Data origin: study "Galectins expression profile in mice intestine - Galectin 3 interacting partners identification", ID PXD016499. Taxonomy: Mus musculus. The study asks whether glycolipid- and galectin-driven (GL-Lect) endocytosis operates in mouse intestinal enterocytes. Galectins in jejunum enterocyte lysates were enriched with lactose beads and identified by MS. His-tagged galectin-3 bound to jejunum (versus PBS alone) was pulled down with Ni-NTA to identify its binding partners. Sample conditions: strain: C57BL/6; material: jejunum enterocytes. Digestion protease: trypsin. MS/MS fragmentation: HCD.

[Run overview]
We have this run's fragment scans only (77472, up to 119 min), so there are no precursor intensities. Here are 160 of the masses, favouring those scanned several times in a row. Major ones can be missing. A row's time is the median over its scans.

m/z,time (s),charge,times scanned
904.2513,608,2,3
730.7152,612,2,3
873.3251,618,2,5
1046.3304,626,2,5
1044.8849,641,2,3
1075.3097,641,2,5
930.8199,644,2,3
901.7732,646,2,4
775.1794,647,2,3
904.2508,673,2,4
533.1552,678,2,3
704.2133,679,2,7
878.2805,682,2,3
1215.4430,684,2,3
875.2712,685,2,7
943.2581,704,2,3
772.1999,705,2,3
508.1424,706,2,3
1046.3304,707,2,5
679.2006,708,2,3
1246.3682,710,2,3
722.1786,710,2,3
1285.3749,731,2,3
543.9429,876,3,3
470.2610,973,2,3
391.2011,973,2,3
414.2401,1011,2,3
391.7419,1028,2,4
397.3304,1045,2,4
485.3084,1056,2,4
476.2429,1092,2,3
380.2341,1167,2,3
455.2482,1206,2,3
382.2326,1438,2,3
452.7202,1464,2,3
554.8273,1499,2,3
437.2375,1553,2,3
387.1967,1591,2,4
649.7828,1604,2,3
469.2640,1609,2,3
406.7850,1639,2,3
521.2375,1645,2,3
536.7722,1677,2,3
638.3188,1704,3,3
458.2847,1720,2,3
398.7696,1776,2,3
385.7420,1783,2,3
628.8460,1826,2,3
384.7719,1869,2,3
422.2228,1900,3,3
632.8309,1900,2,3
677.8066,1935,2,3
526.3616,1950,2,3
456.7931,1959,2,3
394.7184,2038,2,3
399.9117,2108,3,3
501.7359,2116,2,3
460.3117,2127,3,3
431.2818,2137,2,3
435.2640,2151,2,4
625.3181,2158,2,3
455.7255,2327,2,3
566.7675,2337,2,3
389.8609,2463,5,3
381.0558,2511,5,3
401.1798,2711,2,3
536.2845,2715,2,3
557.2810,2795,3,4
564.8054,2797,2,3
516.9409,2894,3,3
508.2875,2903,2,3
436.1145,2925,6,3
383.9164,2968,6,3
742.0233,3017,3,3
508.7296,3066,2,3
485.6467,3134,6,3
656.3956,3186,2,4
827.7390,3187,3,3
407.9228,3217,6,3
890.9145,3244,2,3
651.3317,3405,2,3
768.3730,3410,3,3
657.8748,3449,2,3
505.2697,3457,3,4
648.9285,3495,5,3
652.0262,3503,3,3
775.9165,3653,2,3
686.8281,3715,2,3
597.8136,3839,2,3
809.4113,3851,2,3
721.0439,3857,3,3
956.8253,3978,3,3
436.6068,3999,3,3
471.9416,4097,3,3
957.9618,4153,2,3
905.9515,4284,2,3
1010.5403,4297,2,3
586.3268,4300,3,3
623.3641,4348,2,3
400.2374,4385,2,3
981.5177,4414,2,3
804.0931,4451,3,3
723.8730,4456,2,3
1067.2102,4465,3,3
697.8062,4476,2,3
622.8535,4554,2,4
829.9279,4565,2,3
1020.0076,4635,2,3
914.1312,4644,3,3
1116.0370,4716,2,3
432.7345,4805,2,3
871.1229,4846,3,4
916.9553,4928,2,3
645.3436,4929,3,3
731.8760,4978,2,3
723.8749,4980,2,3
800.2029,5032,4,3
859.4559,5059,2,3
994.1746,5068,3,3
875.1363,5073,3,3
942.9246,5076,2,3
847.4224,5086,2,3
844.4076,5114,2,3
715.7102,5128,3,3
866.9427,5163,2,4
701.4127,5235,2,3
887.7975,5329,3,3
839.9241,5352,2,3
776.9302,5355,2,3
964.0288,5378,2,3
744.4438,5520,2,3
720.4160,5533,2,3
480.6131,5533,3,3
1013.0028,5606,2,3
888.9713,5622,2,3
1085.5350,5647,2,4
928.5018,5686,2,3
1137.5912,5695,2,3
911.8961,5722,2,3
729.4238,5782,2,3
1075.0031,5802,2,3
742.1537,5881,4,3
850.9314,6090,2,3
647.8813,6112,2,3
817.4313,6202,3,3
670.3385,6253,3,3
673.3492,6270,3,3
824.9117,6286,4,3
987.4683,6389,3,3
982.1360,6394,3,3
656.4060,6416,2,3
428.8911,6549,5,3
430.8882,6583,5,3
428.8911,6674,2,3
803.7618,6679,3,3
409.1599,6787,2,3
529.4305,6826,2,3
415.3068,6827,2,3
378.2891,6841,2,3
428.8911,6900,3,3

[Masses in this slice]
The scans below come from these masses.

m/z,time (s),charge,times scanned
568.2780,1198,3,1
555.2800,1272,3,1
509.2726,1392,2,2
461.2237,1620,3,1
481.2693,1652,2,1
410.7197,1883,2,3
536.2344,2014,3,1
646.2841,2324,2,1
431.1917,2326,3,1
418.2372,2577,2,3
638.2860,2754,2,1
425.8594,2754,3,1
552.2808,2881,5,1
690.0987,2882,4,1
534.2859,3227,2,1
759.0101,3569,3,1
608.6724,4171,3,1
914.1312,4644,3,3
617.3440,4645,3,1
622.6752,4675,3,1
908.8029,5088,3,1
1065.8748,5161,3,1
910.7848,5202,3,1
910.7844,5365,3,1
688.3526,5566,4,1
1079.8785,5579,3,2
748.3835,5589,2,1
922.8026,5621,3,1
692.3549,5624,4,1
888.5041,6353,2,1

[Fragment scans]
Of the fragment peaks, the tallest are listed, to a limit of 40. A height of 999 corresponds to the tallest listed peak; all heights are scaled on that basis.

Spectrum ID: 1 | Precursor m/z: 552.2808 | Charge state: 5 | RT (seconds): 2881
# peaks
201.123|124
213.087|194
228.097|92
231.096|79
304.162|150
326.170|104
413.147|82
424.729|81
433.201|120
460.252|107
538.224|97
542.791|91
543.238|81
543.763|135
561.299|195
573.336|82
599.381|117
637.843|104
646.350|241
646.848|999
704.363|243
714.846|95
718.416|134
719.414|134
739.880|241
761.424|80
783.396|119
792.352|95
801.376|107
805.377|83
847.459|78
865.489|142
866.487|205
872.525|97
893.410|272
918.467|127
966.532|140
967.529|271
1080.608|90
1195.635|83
Peak assignments: y5+ = 599.381, b6+ = 792.352, b7+ = 893.410
Suggested sequence: VYREDETATEETHPVSWKPEIIK (confidence 60%)

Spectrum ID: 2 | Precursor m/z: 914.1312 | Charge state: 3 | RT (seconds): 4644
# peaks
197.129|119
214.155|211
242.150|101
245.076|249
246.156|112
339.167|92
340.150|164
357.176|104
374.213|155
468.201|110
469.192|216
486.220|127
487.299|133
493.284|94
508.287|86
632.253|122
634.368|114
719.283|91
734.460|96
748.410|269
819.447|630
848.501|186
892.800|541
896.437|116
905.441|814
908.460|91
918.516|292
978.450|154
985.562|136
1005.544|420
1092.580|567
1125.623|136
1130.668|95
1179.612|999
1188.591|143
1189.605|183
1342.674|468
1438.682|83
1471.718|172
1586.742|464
Peak assignments: y4+ = 508.287, y6+ = 734.460, y7+ = 848.501, y8+ = 985.562, y8++ = 493.284, y10+ = 1189.605, b8+ = 978.450, b10+ = 1188.591, b12+ = 1438.682, y10-CH4SO+ = 1125.623, precursor-CH4SO+++ = 892.800, precursor-NH3+++ = 908.460
Suggested sequence: ISETEFRDPIYSIGM(ox)HNLLAYVR (confidence 90%)
Further peaks fit a co-eluting peptide: QLDEYSSSVANFLQAR, charge 2, m/z 914.45; its peaks: b2+ = 242.150, y2+ = 246.156, b3+ = 357.176, y3+ = 374.213, b4+ = 486.220, y4+ = 487.299, y5+ = 634.368, y6+ = 748.410, y7+ = 819.447, y8+ = 918.516, y9+ = 1005.544, y10+ = 1092.580, y11+ = 1179.612, y12+ = 1342.674, y13+ = 1471.718, y14+ = 1586.742

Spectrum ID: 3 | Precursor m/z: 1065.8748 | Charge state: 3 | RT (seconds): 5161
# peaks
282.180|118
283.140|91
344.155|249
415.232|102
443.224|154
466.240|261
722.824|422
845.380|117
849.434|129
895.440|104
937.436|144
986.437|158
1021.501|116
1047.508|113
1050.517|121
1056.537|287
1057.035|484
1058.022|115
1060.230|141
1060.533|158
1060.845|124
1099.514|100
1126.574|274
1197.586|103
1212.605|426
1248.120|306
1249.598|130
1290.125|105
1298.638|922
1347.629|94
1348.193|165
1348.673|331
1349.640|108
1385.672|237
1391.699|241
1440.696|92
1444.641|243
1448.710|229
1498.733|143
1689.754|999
Peak assignments: y4+ = 466.240, y8+ = 937.436, y9+ = 1050.517, y10+ = 1197.586, y11+ = 1298.638, y12+ = 1385.672, y13+ = 1498.733, y19++ = 1126.574, y21++ = 1212.605, y22++ = 1248.120, y24++ = 1348.193, y25++ = 1391.699, y26++ = 1448.710, b16++ = 849.434, y23-NH3++ = 1290.125, b3-H2O+ = 282.180
Suggested sequence: LSVNSVTAGDYSRPLHISTFINELDSGFR (confidence 90%)

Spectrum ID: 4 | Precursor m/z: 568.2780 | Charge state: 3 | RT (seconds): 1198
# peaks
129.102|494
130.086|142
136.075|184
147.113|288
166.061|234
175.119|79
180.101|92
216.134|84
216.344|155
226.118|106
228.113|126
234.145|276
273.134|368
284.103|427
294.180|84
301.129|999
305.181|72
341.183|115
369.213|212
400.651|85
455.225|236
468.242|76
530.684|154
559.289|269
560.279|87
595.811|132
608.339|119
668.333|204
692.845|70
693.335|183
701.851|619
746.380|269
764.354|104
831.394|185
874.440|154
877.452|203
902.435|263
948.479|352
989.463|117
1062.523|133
Peak assignments: y1+ = 147.113, y2+ = 294.180, y5+ = 608.339, y8+ = 948.479, y9+ = 1062.523, y10++ = 595.811, y12++ = 701.851, b2+ = 301.129, y1-H2O+ = 129.102, y1-NH3+ = 130.086, y12-H2O++ = 692.845, y12-NH3++ = 693.335, a2+ = 273.134, int(PDK) = 341.183, int(PDKN) = 455.225, imm Y = 136.075
Suggested sequence: YHPDKNPNEGEKFK (confidence 99%)

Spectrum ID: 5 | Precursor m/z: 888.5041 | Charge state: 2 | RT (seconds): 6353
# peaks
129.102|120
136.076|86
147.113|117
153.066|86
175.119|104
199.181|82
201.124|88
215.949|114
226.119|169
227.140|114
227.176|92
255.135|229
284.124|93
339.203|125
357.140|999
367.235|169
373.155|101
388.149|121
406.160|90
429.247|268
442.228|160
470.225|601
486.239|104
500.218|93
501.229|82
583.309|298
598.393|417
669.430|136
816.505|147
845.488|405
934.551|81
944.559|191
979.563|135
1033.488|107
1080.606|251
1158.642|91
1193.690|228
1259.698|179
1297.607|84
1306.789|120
Peak assignments: y1+ = 147.113, y5+ = 598.393, y6+ = 669.430, y7+ = 816.505, y8+ = 979.563, y9+ = 1080.606, y10+ = 1193.690, y11+ = 1306.789, b4+ = 357.140, b5+ = 470.225, b6+ = 583.309, y1-H2O+ = 129.102, b2-H2O+ = 153.066, a5+ = 442.228, int(II-CO) = 199.181, int(PQ) = 226.119, int(II) = 227.176, int(PQL) = 339.203, imm Y = 136.076
Suggested sequence: (ac)-AGADIIITYFAPQLLK (confidence 85%)

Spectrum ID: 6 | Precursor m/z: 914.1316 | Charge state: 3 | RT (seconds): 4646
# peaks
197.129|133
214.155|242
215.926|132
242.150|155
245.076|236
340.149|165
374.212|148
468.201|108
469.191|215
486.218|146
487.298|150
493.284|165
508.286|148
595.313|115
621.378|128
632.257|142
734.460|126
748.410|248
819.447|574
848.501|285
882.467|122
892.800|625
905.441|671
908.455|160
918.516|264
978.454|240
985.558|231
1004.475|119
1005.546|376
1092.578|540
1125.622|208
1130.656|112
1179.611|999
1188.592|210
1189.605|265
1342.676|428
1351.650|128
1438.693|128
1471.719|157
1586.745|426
The same precursor as scan 2 and at about the same time. Recurring here: that scan's b10+, b12+, y4+, y6+, y7+, y8+, y8++ and y10+.
Peak assignments: y4+ = 508.286, y5+ = 621.378, y6+ = 734.460, y7+ = 848.501, y8+ = 985.558, y8++ = 493.284, y10+ = 1189.605, y10++ = 595.313, b8+ = 978.454, b10+ = 1188.592, b11+ = 1351.650, b12+ = 1438.693, y10-CH4SO+ = 1125.622, precursor-CH4SO+++ = 892.800, precursor-NH3+++ = 908.455
Suggested sequence: ISETEFRDPIYSIGM(ox)HNLLAYVR (confidence 90%)
Further peaks fit a co-eluting peptide: QLDEYSSSVANFLQAR, charge 2, m/z 914.45; its peaks: b2+ = 242.150, y3+ = 374.212, b4+ = 486.218, y4+ = 487.298, y6+ = 748.410, y7+ = 819.447, y8+ = 918.516, y9+ = 1005.546, y10+ = 1092.578, y11+ = 1179.611, y12+ = 1342.676, y13+ = 1471.719, y14+ = 1586.745

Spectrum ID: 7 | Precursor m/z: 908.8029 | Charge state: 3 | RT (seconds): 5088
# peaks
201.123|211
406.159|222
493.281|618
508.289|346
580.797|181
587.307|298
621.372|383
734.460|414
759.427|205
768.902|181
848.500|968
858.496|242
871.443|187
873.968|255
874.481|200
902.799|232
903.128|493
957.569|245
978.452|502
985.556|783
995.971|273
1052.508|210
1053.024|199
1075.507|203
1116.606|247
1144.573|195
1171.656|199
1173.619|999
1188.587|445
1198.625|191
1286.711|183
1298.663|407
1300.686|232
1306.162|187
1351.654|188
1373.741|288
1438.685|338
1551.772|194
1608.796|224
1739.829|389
Against scan 2, the neutral mass is about 15.98 Da lighter. Recurring here: that scan's b8+, b10+, b12+, y4+, y6+, y7+, y8+ and y8++. Moved by the same mass: that scan's y10+ to 1173.619.
Peak assignments: y4+ = 508.289, y5+ = 621.372, y6+ = 734.460, y7+ = 848.500, y8+ = 985.556, y8++ = 493.281, y9+ = 1116.606, y10+ = 1173.619, y10++ = 587.307, y11+ = 1286.711, y12+ = 1373.741, y13++ = 768.902, y15++ = 873.968, y22++ = 1306.162, b2+ = 201.123, b8+ = 978.452, b9+ = 1075.507, b10+ = 1188.587, b11+ = 1351.654, b12+ = 1438.685, b13+ = 1551.772, b14+ = 1608.796, b15+ = 1739.829, b17++ = 995.971, b18++ = 1052.508, b20++ = 1144.573, precursor-H2O+++ = 902.799, precursor-NH3+++ = 903.128
Suggested sequence: ISETEFRDPIYSIGMHNLLAYVR (confidence 99%)

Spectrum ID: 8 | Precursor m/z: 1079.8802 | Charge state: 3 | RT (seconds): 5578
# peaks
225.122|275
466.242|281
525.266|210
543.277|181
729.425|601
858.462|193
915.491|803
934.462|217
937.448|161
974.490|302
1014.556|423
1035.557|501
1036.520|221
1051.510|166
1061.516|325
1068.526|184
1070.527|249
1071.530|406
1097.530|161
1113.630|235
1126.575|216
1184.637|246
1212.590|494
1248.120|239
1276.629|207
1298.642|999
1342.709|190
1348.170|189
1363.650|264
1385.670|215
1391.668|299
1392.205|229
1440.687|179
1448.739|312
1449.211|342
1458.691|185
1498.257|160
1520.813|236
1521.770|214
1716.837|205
Peak assignments: y4+ = 466.242, y8+ = 937.448, y11+ = 1298.642, y12+ = 1385.670, y19++ = 1126.575, y21++ = 1212.590, y22++ = 1248.120, y24++ = 1348.170, y25++ = 1391.668, y26++ = 1448.739, y27++ = 1498.257, b5+ = 543.277, y18-NH3++ = 1036.520, b2-H2O+ = 225.122, b5-H2O+ = 525.266
Suggested sequence: (ac)-LSVNSVTAGDYSRPLHISTFINELDSGFR (confidence 40%)

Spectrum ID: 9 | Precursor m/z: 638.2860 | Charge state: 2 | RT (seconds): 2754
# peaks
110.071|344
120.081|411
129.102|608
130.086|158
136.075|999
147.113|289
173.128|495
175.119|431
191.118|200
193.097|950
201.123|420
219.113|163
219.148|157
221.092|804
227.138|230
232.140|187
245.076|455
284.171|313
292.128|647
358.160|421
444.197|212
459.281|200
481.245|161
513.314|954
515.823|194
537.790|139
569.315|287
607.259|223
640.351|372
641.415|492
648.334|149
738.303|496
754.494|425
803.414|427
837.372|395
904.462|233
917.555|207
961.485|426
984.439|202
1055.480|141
Peak assignments: y1+ = 147.113, y2+ = 284.171, y3+ = 444.197, y4+ = 607.259, y5+ = 738.303, y6+ = 837.372, y7+ = 984.439, y8+ = 1055.480, b2+ = 221.092, b3+ = 292.128, y1-H2O+ = 129.102, y1-NH3+ = 130.086, a2+ = 193.097, int(AF-CO) = 191.118, int(AF) = 219.113, int(YAFV) = 481.245, imm H = 110.071, imm F = 120.081, imm Y = 136.075
Suggested sequence: GYAFVMYC(cam)HK (confidence 99%)
Further peaks fit a co-eluting peptide: LSLGTYASLHGR, charge 2, m/z 637.85; its peaks: y1+ = 175.119, b2+ = 201.123, y2+ = 232.140, y5+ = 569.315, y6+ = 640.351, y7+ = 803.414, y8+ = 904.462, y9+ = 961.485

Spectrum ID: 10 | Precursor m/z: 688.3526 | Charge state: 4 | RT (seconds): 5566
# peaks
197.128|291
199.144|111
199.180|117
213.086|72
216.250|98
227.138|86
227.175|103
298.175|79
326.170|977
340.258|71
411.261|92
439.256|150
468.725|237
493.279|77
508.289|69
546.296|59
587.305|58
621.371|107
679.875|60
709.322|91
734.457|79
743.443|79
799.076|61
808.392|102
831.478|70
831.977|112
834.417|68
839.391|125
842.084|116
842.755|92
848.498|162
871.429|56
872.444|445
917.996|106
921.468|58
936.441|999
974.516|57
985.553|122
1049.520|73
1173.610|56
Peak assignments: y4+ = 508.289, y5+ = 621.371, y6+ = 734.457, y7+ = 848.498, y8+ = 985.553, y8++ = 493.279, y10+ = 1173.610, y10++ = 587.305, y20+++ = 799.076, y21+++ = 842.084, b2+ = 227.138, y7-NH3+ = 831.478, b7-H2O+ = 871.429, a2+ = 199.144, int(DPI) = 326.170
Suggested sequence: (+26)-ISETEFRDPIYSIGMHNLLAYVR (confidence 35%)

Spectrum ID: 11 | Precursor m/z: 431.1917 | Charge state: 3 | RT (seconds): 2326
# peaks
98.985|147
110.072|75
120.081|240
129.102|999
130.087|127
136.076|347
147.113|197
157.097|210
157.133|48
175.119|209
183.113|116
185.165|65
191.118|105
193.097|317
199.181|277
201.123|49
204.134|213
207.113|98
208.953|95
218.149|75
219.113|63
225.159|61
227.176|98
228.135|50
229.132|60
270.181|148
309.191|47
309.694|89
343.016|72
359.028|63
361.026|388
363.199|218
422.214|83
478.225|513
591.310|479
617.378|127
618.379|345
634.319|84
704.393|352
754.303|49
Peak assignments: y1+ = 147.113, y5+ = 754.303, y1-H2O+ = 129.102, y1-NH3+ = 130.087, a2+ = 193.097, imm H = 110.072, imm F = 120.081, imm Y = 136.076
Suggested sequence: GYAFVM(ox)YC(cam)HK (confidence 60%)
Further peaks fit a co-eluting peptide: GVLLDTSR, charge 2, m/z 430.75; its peaks: b2+ = 157.097, y1+ = 175.119, b3+ = 270.181, y3+ = 363.199, y4+ = 478.225, y5+ = 591.310, y6+ = 704.393

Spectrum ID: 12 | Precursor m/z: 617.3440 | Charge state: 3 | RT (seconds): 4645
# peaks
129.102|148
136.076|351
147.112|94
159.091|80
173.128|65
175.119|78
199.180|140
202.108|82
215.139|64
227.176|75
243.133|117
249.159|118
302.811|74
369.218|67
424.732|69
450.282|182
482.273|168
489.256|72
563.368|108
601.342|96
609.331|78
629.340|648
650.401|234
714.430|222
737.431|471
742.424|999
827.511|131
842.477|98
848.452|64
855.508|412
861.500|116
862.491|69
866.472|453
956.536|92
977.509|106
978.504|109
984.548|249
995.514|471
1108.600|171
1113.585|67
Peak assignments: y1+ = 147.112, y3+ = 450.282, y4+ = 563.368, y5+ = 650.401, y6+ = 737.431, y6++ = 369.218, y7+ = 866.472, y8+ = 995.514, y9+ = 1108.600, b4+ = 482.273, b5+ = 629.340, b6+ = 742.424, b7+ = 855.508, b8+ = 984.548, b9+ = 1113.585, y1-H2O+ = 129.102, y7-H2O++ = 424.732, y8-H2O+ = 977.509, y8-H2O++ = 489.256, a5+ = 601.342, a6+ = 714.430, a7+ = 827.511, int(LL-CO) = 199.180, int(EL-CO) = 215.139, int(LL) = 227.176, int(EL) = 243.133
Suggested sequence: (+26)-RGELFLLEESSIFRK (confidence 45%)

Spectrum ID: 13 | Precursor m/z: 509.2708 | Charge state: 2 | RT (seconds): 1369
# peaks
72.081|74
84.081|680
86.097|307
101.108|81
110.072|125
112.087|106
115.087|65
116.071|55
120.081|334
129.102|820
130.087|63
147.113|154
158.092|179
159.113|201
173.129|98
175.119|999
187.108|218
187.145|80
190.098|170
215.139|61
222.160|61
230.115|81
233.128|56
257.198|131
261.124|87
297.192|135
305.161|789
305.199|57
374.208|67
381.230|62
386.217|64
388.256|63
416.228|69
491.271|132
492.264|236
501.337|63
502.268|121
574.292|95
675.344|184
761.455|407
Peak assignments: y1+ = 175.119, y3+ = 386.217, y5+ = 574.292, y6+ = 675.344, b3+ = 230.115, y1-NH3+ = 158.092, imm L/I = 86.097, imm R-NH3 = 112.087
Suggested sequence: AGTITSTPNR (confidence 75%)

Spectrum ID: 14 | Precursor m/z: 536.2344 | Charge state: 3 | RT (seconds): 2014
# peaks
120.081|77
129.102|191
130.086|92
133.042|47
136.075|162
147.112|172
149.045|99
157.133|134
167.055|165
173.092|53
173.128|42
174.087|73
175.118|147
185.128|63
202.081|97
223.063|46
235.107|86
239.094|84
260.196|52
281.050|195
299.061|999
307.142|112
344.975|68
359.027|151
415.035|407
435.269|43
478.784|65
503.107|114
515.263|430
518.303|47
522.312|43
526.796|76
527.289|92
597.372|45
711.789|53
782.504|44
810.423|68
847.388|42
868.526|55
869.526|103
Peak assignments: y1+ = 175.118, y7+ = 847.388, y11++ = 711.789, b2+ = 185.128, a2+ = 157.133, imm C(cam) = 133.042, imm Y = 136.075
Suggested sequence: ALDYC(cam)HSM(ox)GIMHR (confidence 60%); alternatively ALDYC(cam)HSMGIM(ox)HR (confidence 30%)

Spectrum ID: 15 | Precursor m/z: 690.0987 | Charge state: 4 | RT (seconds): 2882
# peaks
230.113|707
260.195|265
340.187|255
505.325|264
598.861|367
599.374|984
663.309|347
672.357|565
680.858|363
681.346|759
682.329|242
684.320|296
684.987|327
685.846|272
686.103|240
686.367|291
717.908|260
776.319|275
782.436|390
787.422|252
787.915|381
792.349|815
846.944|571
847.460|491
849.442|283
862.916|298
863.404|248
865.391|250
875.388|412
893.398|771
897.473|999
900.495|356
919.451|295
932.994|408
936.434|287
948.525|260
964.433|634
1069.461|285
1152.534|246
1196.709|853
Peak assignments: y2+ = 260.195, y5+ = 599.374, y10+ = 1196.709, y10++ = 598.861, y12++ = 717.908, y13++ = 782.436, y14++ = 846.944, y15++ = 897.473, y16++ = 932.994, b5+ = 663.309, b6+ = 792.349, b7+ = 893.398, b8+ = 964.433, b7-H2O+ = 875.388, precursor-NH3++++ = 685.846, int(PEI) = 340.187, precursor-NH3++++ isotope = 686.103
Suggested sequence: VYREDETATEETHPVSWKPEIIK (confidence 90%)

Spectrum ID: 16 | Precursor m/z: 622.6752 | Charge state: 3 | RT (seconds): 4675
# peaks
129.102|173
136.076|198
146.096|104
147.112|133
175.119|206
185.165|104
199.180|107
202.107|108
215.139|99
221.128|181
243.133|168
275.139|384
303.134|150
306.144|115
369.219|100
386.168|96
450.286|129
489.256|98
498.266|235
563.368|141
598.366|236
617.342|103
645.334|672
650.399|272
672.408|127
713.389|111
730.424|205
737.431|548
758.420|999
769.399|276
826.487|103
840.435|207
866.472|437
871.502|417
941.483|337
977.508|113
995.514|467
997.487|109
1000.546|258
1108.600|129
Peak assignments: y1+ = 147.112, y3+ = 450.286, y4+ = 563.368, y5+ = 650.399, y6+ = 737.431, y6++ = 369.219, y7+ = 866.472, y8+ = 995.514, y9+ = 1108.600, b4+ = 498.266, b5+ = 645.334, b6+ = 758.420, b7+ = 871.502, b8+ = 1000.546, y1-H2O+ = 129.102, y8-H2O+ = 977.508, y8-H2O++ = 489.256, a5+ = 617.342, a6+ = 730.424, int(EL-CO) = 215.139, int(EL) = 243.133
Suggested sequence: (ac)-RGELFLLEESSIFRK (confidence 55%)

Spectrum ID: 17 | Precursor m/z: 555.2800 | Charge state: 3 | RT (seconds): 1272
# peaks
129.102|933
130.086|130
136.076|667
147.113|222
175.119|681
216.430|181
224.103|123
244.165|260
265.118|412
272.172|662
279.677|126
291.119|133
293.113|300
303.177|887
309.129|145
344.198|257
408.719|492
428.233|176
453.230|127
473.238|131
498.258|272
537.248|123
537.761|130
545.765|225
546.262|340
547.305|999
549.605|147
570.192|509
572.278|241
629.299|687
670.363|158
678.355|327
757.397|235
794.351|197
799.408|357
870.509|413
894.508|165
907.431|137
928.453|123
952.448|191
Peak assignments: y1+ = 175.119, y2+ = 303.177, y5+ = 572.278, y6+ = 629.299, y7+ = 757.397, y15++ = 678.355, y16+++ = 498.258, b3+ = 309.129, b10+ = 794.351, b11+ = 907.431, b3-H2O+ = 291.119, precursor-NH3+++ = 549.605
Suggested sequence: NGHGAASAAGLKGPGDQR (confidence 90%)

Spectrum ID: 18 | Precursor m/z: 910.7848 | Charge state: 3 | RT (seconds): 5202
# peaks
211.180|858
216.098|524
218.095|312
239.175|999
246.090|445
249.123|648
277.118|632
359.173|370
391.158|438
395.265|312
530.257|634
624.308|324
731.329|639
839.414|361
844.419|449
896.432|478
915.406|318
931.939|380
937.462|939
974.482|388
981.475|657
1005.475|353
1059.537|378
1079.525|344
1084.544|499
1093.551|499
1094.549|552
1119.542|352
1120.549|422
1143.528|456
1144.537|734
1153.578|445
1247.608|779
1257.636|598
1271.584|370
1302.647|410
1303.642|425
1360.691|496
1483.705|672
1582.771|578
Peak assignments: y7+ = 915.406, y9+ = 1143.528, y10+ = 1271.584, b10+ = 1084.544, b11+ = 1247.608, b11++ = 624.308, b12+ = 1360.691, y9-CH4SO+ = 1079.525
Suggested sequence: APTLEAMRDVYIVQDLM(ox)ETDLYK (confidence 90%)

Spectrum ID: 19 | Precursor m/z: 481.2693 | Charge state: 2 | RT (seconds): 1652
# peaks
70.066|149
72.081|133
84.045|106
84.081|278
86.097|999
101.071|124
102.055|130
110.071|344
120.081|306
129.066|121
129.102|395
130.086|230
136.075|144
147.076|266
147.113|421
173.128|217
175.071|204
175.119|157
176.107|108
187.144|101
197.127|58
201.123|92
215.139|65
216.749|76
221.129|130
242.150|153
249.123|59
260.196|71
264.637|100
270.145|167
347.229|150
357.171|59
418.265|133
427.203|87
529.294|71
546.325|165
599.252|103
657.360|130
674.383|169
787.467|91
Peak assignments: y1+ = 147.113, y5+ = 546.325, b5+ = 529.294, y1-H2O+ = 129.102, y1-NH3+ = 130.086, imm K-NH3 = 84.081, imm L/I = 86.097
Suggested sequence: TKADINATK (confidence 80%)

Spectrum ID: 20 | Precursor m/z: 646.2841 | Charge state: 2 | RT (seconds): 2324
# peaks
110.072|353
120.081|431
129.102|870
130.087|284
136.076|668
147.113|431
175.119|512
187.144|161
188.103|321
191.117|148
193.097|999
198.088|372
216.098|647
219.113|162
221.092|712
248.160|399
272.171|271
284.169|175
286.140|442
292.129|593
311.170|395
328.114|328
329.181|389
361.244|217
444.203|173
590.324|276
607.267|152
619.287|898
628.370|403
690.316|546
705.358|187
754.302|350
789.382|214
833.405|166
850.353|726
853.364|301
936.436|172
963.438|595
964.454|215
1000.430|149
Compared with scan 9, this peptide measures about 16.00 Da heavier. Recurring here: that scan's b2+, b3+, y1+, y2+, y3+ and y4+. Shifted by that mass: that scan's y5+ to 754.302, y6+ to 853.364, y7+ to 1000.430.
Peak assignments: y1+ = 147.113, y2+ = 284.169, y3+ = 444.203, y4+ = 607.267, y5+ = 754.302, y6+ = 853.364, y7+ = 1000.430, b2+ = 221.092, b3+ = 292.129, y1-H2O+ = 129.102, y1-NH3+ = 130.087, y7-CH4SO+ = 936.436, a2+ = 193.097, imm H = 110.072, imm F = 120.081, imm Y = 136.076
Suggested sequence: GYAFVM(ox)YC(cam)HK (confidence 99%)
Further peaks fit a co-eluting peptide: NTIIC(cam)APTGC(cam)GK, charge 2, m/z 646.31; its peaks: b2+ = 216.098, b3+ = 329.181, y6+ = 619.287, y8+ = 850.353, y9+ = 963.438

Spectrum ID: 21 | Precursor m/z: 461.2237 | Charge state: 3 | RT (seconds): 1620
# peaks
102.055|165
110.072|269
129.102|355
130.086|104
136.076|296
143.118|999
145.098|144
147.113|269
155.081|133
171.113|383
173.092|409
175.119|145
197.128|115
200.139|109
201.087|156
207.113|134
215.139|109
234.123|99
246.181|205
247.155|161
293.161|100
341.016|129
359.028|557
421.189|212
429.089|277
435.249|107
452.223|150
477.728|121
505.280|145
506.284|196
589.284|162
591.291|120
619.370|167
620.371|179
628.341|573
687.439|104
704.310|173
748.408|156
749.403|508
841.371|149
Peak assignments: y1+ = 175.119, y4+ = 452.223, y5+ = 589.284, y6+ = 704.310, y7+ = 841.371, y7++ = 421.189, y8++ = 477.728, y10++ = 591.291, b2+ = 201.087, a2+ = 173.092, imm E = 102.055, imm H = 110.072, imm Y = 136.076
Suggested sequence: AENLLHDHYGGR (confidence 99%)

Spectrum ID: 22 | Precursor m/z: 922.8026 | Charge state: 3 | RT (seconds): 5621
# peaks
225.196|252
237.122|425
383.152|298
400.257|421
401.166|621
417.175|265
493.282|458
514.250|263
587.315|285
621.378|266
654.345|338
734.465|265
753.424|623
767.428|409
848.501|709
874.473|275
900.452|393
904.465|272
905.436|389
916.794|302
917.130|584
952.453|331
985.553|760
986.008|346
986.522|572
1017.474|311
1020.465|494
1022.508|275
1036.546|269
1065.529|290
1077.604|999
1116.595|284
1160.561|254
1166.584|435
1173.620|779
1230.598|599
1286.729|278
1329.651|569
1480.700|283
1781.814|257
Peak assignments: none made
Suggested sequence: no confident match

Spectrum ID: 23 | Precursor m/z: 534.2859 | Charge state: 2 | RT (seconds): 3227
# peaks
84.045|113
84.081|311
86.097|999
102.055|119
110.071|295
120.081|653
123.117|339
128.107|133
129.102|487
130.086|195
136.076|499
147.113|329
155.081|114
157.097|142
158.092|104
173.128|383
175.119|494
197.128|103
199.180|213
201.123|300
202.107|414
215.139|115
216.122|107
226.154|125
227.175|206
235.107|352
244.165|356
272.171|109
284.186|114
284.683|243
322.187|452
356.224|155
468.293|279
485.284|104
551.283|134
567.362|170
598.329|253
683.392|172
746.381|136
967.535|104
Peak assignments: none made
Suggested sequence: unidentified

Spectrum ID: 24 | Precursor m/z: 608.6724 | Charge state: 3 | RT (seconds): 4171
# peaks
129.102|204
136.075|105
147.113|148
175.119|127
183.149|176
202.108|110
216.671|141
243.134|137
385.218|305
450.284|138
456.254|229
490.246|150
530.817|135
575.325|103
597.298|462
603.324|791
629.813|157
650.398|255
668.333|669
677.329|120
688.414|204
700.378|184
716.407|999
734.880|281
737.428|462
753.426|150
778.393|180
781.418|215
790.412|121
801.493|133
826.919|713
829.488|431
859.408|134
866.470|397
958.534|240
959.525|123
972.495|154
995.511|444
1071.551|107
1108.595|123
Peak assignments: y1+ = 147.113, y3+ = 450.284, y5+ = 650.398, y6+ = 737.428, y7+ = 866.470, y8+ = 995.511, y9+ = 1108.595, b4+ = 456.254, b5+ = 603.324, b6+ = 716.407, b7+ = 829.488, b8+ = 958.534, y1-H2O+ = 129.102, a5+ = 575.325, a6+ = 688.414, a7+ = 801.493, int(EL) = 243.134
Suggested sequence: RGELFLLEESSIFRK (confidence 99%)

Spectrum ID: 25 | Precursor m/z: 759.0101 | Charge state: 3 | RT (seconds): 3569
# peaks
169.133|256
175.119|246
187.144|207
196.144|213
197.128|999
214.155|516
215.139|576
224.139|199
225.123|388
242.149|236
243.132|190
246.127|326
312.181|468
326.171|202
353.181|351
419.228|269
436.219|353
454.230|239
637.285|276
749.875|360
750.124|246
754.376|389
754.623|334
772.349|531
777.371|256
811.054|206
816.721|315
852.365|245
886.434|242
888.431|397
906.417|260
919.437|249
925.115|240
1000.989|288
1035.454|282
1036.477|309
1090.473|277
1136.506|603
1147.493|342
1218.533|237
Peak assignments: y1+ = 175.119, y2+ = 312.181, y9+ = 1090.473, y10+ = 1147.493, y11+ = 1218.533, y14++ = 772.349, y15++ = 852.365, b2+ = 243.132, b2-H2O+ = 225.123, a2+ = 215.139, int(PVE) = 326.171, int(PVEAG) = 454.230
Suggested sequence: ELESLC(cam)PVEAGPGTC(cam)TFDHR (confidence 90%)
Further peaks fit a co-eluting peptide: QLQTLFQEEKELGTLHTEETQEGSQK, charge 4, m/z 758.63; its peaks: b2+ = 242.149, y7+ = 777.371, y8+ = 906.417, y9+ = 1035.454, y10+ = 1136.506

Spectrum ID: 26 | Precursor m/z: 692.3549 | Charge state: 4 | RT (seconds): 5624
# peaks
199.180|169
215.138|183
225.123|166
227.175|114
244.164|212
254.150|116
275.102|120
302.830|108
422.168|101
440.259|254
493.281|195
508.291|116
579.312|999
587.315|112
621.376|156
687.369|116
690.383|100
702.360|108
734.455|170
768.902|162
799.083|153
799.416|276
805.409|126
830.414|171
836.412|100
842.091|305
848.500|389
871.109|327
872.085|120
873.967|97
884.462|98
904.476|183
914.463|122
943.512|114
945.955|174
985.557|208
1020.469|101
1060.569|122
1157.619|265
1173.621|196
Against scan 7, the neutral mass is about 42.00 Da heavier. The peaks in common include that scan's y6+, y7+, y8+, y8++, y10+, y10++, y13++ and y15++. Moved by the same mass: that scan's b8+ to 1020.469.
Peak assignments: y4+ = 508.291, y5+ = 621.376, y6+ = 734.455, y7+ = 848.500, y8+ = 985.557, y8++ = 493.281, y10+ = 1173.621, y10++ = 587.315, y12++ = 687.369, y13++ = 768.902, y15++ = 873.967, y20+++ = 799.083, y21+++ = 842.091, y22+++ = 871.109, b8+ = 1020.469, b2-H2O+ = 225.123, a2+ = 215.138, int(LL-CO) = 199.180, int(LL) = 227.175, y20+++ isotope = 799.416
Suggested sequence: (ac)-ISETEFRDPIYSIGMHNLLAYVR (confidence 80%)

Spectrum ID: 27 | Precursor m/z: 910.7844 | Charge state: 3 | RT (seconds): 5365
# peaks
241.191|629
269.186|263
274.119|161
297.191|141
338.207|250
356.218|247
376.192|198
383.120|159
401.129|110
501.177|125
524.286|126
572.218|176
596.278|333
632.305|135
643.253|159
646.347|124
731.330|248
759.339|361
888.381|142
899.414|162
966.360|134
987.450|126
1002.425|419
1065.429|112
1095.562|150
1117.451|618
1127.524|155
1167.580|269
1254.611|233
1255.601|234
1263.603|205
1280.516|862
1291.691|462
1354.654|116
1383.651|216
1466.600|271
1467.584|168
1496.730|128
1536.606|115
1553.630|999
Peak assignments: y7+ = 899.414, y9+ = 1127.524, y11+ = 1354.654, b11+ = 1263.603, b11++ = 632.305
Suggested sequence: APTLEAM(ox)RDVYIVQDLMETDLYK (confidence 60%)

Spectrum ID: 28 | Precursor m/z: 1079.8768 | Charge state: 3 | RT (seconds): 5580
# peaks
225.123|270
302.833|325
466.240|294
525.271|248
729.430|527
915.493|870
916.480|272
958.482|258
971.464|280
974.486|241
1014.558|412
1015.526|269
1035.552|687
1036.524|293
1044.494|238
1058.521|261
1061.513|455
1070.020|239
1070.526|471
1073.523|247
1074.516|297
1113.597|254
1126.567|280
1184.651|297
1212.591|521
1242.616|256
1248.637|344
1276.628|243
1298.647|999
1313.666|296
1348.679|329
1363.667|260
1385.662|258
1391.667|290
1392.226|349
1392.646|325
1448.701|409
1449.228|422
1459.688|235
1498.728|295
Peak assignments: y4+ = 466.240, y11+ = 1298.647, y12+ = 1385.662, y13+ = 1498.728, y19++ = 1126.567, y21++ = 1212.591, y25++ = 1391.667, y26++ = 1448.701, b13+ = 1392.646, y18-NH3++ = 1036.524, b2-H2O+ = 225.123, b5-H2O+ = 525.271
Suggested sequence: (ac)-LSVNSVTAGDYSRPLHISTFINELDSGFR (confidence 40%)

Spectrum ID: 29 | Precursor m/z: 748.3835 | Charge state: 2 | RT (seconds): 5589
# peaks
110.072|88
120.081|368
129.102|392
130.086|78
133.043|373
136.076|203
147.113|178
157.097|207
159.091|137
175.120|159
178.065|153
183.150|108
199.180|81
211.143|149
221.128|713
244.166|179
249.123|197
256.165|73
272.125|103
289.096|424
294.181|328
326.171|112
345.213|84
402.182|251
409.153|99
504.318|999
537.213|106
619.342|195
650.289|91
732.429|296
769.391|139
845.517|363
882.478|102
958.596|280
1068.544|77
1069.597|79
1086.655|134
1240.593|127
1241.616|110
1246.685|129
Peak assignments: y1+ = 147.113, y2+ = 244.166, y3+ = 345.213, y6+ = 769.391, y7+ = 882.478, y8+ = 1068.544, y10+ = 1240.593, b2+ = 157.097, b3+ = 256.165, y1-NH3+ = 130.086, a2+ = 129.102, int(VGD) = 272.125, imm F = 120.081, imm Y = 136.076, imm W = 159.091
Suggested sequence: GVVGDWINYFTPK (confidence 99%)
Further peaks fit a co-eluting peptide: TFC(cam)QLILDPIFK, charge 2, m/z 747.90; its peaks: b2+ = 249.123, y2+ = 294.181, b3+ = 409.153, y4+ = 504.318, b4+ = 537.213, y5+ = 619.342, y6+ = 732.429, y7+ = 845.517, y8+ = 958.596, y9+ = 1086.655, y10+ = 1246.685

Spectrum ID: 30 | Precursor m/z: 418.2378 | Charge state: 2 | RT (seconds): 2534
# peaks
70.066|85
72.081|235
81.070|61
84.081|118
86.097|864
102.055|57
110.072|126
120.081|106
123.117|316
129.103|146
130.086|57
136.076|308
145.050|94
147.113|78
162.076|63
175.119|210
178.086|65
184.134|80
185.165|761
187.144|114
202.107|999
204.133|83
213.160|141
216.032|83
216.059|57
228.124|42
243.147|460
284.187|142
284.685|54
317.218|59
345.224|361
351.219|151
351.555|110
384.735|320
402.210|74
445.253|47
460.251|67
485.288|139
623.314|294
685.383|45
Peak assignments: y1+ = 175.119, y3+ = 345.224, y4+ = 460.251, y5+ = 623.314, b2+ = 213.160, a2+ = 185.165, imm V = 72.081, imm L/I = 86.097, imm Y = 136.076
Suggested sequence: LVYDGIR (confidence 98%)

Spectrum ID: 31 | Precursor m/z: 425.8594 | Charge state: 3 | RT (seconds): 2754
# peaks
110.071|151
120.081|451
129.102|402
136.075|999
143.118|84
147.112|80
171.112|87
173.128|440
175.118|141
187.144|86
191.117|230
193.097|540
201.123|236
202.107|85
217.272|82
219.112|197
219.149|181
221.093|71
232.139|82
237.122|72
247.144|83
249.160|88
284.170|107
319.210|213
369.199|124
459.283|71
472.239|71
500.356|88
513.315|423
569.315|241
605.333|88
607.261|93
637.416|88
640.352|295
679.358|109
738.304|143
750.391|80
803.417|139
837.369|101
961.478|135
The same neutral mass as scan 9, at another charge and at about the same time. Shared peaks include that scan's b2+, y1+, y2+, y4+, y5+ and y6+.
Peak assignments: y1+ = 147.112, y2+ = 284.170, y4+ = 607.261, y5+ = 738.304, y6+ = 837.369, b2+ = 221.093, y1-H2O+ = 129.102, a2+ = 193.097, imm H = 110.071, imm F = 120.081, imm Y = 136.075
Suggested sequence: GYAFVMYC(cam)HK (confidence 99%)
Further peaks fit a co-eluting peptide: LSLGTYASLHGR, charge 3, m/z 425.57; its peaks: y1+ = 175.118, b2+ = 201.123, y2+ = 232.139, y3+ = 369.199, y5+ = 569.315, y6+ = 640.352, y7+ = 803.417, y9+ = 961.478

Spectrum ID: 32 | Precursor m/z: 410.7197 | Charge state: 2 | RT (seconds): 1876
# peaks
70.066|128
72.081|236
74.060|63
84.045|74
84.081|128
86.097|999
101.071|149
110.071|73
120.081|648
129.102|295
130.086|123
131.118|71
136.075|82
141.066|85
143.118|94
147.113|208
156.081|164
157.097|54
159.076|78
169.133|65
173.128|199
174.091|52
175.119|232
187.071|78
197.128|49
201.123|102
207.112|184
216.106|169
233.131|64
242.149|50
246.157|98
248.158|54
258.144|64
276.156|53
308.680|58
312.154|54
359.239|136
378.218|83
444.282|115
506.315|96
Peak assignments: y1+ = 175.119, y2+ = 246.157, y3+ = 359.239, y4+ = 506.315, b2+ = 187.071, a2+ = 159.076, imm Q-NH3 = 84.045, imm L/I = 86.097, imm Q = 101.071, imm F = 120.081
Suggested sequence: ADQFIAR (confidence 99%)

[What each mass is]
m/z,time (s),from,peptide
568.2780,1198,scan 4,YHPDKNPNEGEKFK
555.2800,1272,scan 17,NGHGAASAAGLKGPGDQR
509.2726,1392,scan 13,AGTITSTPNR (uncertain)
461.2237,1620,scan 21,AENLLHDHYGGR
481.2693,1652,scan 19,TKADINATK (uncertain)
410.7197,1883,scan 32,ADQFIAR
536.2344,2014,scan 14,ALDYC(cam)HSM(ox)GIMHR (site uncertain)
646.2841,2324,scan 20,GYAFVM(ox)YC(cam)HK
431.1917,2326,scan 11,GYAFVM(ox)YC(cam)HK (uncertain)
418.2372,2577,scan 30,LVYDGIR
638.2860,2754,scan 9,GYAFVMYC(cam)HK
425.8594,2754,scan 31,GYAFVMYC(cam)HK
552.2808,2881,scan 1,VYREDETATEETHPVSWKPEIIK (uncertain)
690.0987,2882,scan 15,VYREDETATEETHPVSWKPEIIK
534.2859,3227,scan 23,unknown
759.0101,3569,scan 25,ELESLC(cam)PVEAGPGTC(cam)TFDHR
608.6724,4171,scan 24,RGELFLLEESSIFRK
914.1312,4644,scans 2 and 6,ISETEFRDPIYSIGM(ox)HNLLAYVR
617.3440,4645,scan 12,(+26)-RGELFLLEESSIFRK (only a guess)
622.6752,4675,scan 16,(ac)-RGELFLLEESSIFRK (uncertain)
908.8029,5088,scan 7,ISETEFRDPIYSIGMHNLLAYVR
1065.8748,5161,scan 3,LSVNSVTAGDYSRPLHISTFINELDSGFR
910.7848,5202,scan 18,APTLEAMRDVYIVQDLM(ox)ETDLYK
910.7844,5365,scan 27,APTLEAM(ox)RDVYIVQDLMETDLYK (uncertain)
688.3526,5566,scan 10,(+26)-ISETEFRDPIYSIGMHNLLAYVR (only a guess)
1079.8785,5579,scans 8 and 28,(ac)-LSVNSVTAGDYSRPLHISTFINELDSGFR (only a guess)
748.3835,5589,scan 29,GVVGDWINYFTPK
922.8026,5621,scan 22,unknown
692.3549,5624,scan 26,(ac)-ISETEFRDPIYSIGMHNLLAYVR (uncertain)
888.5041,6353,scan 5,(ac)-AGADIIITYFAPQLLK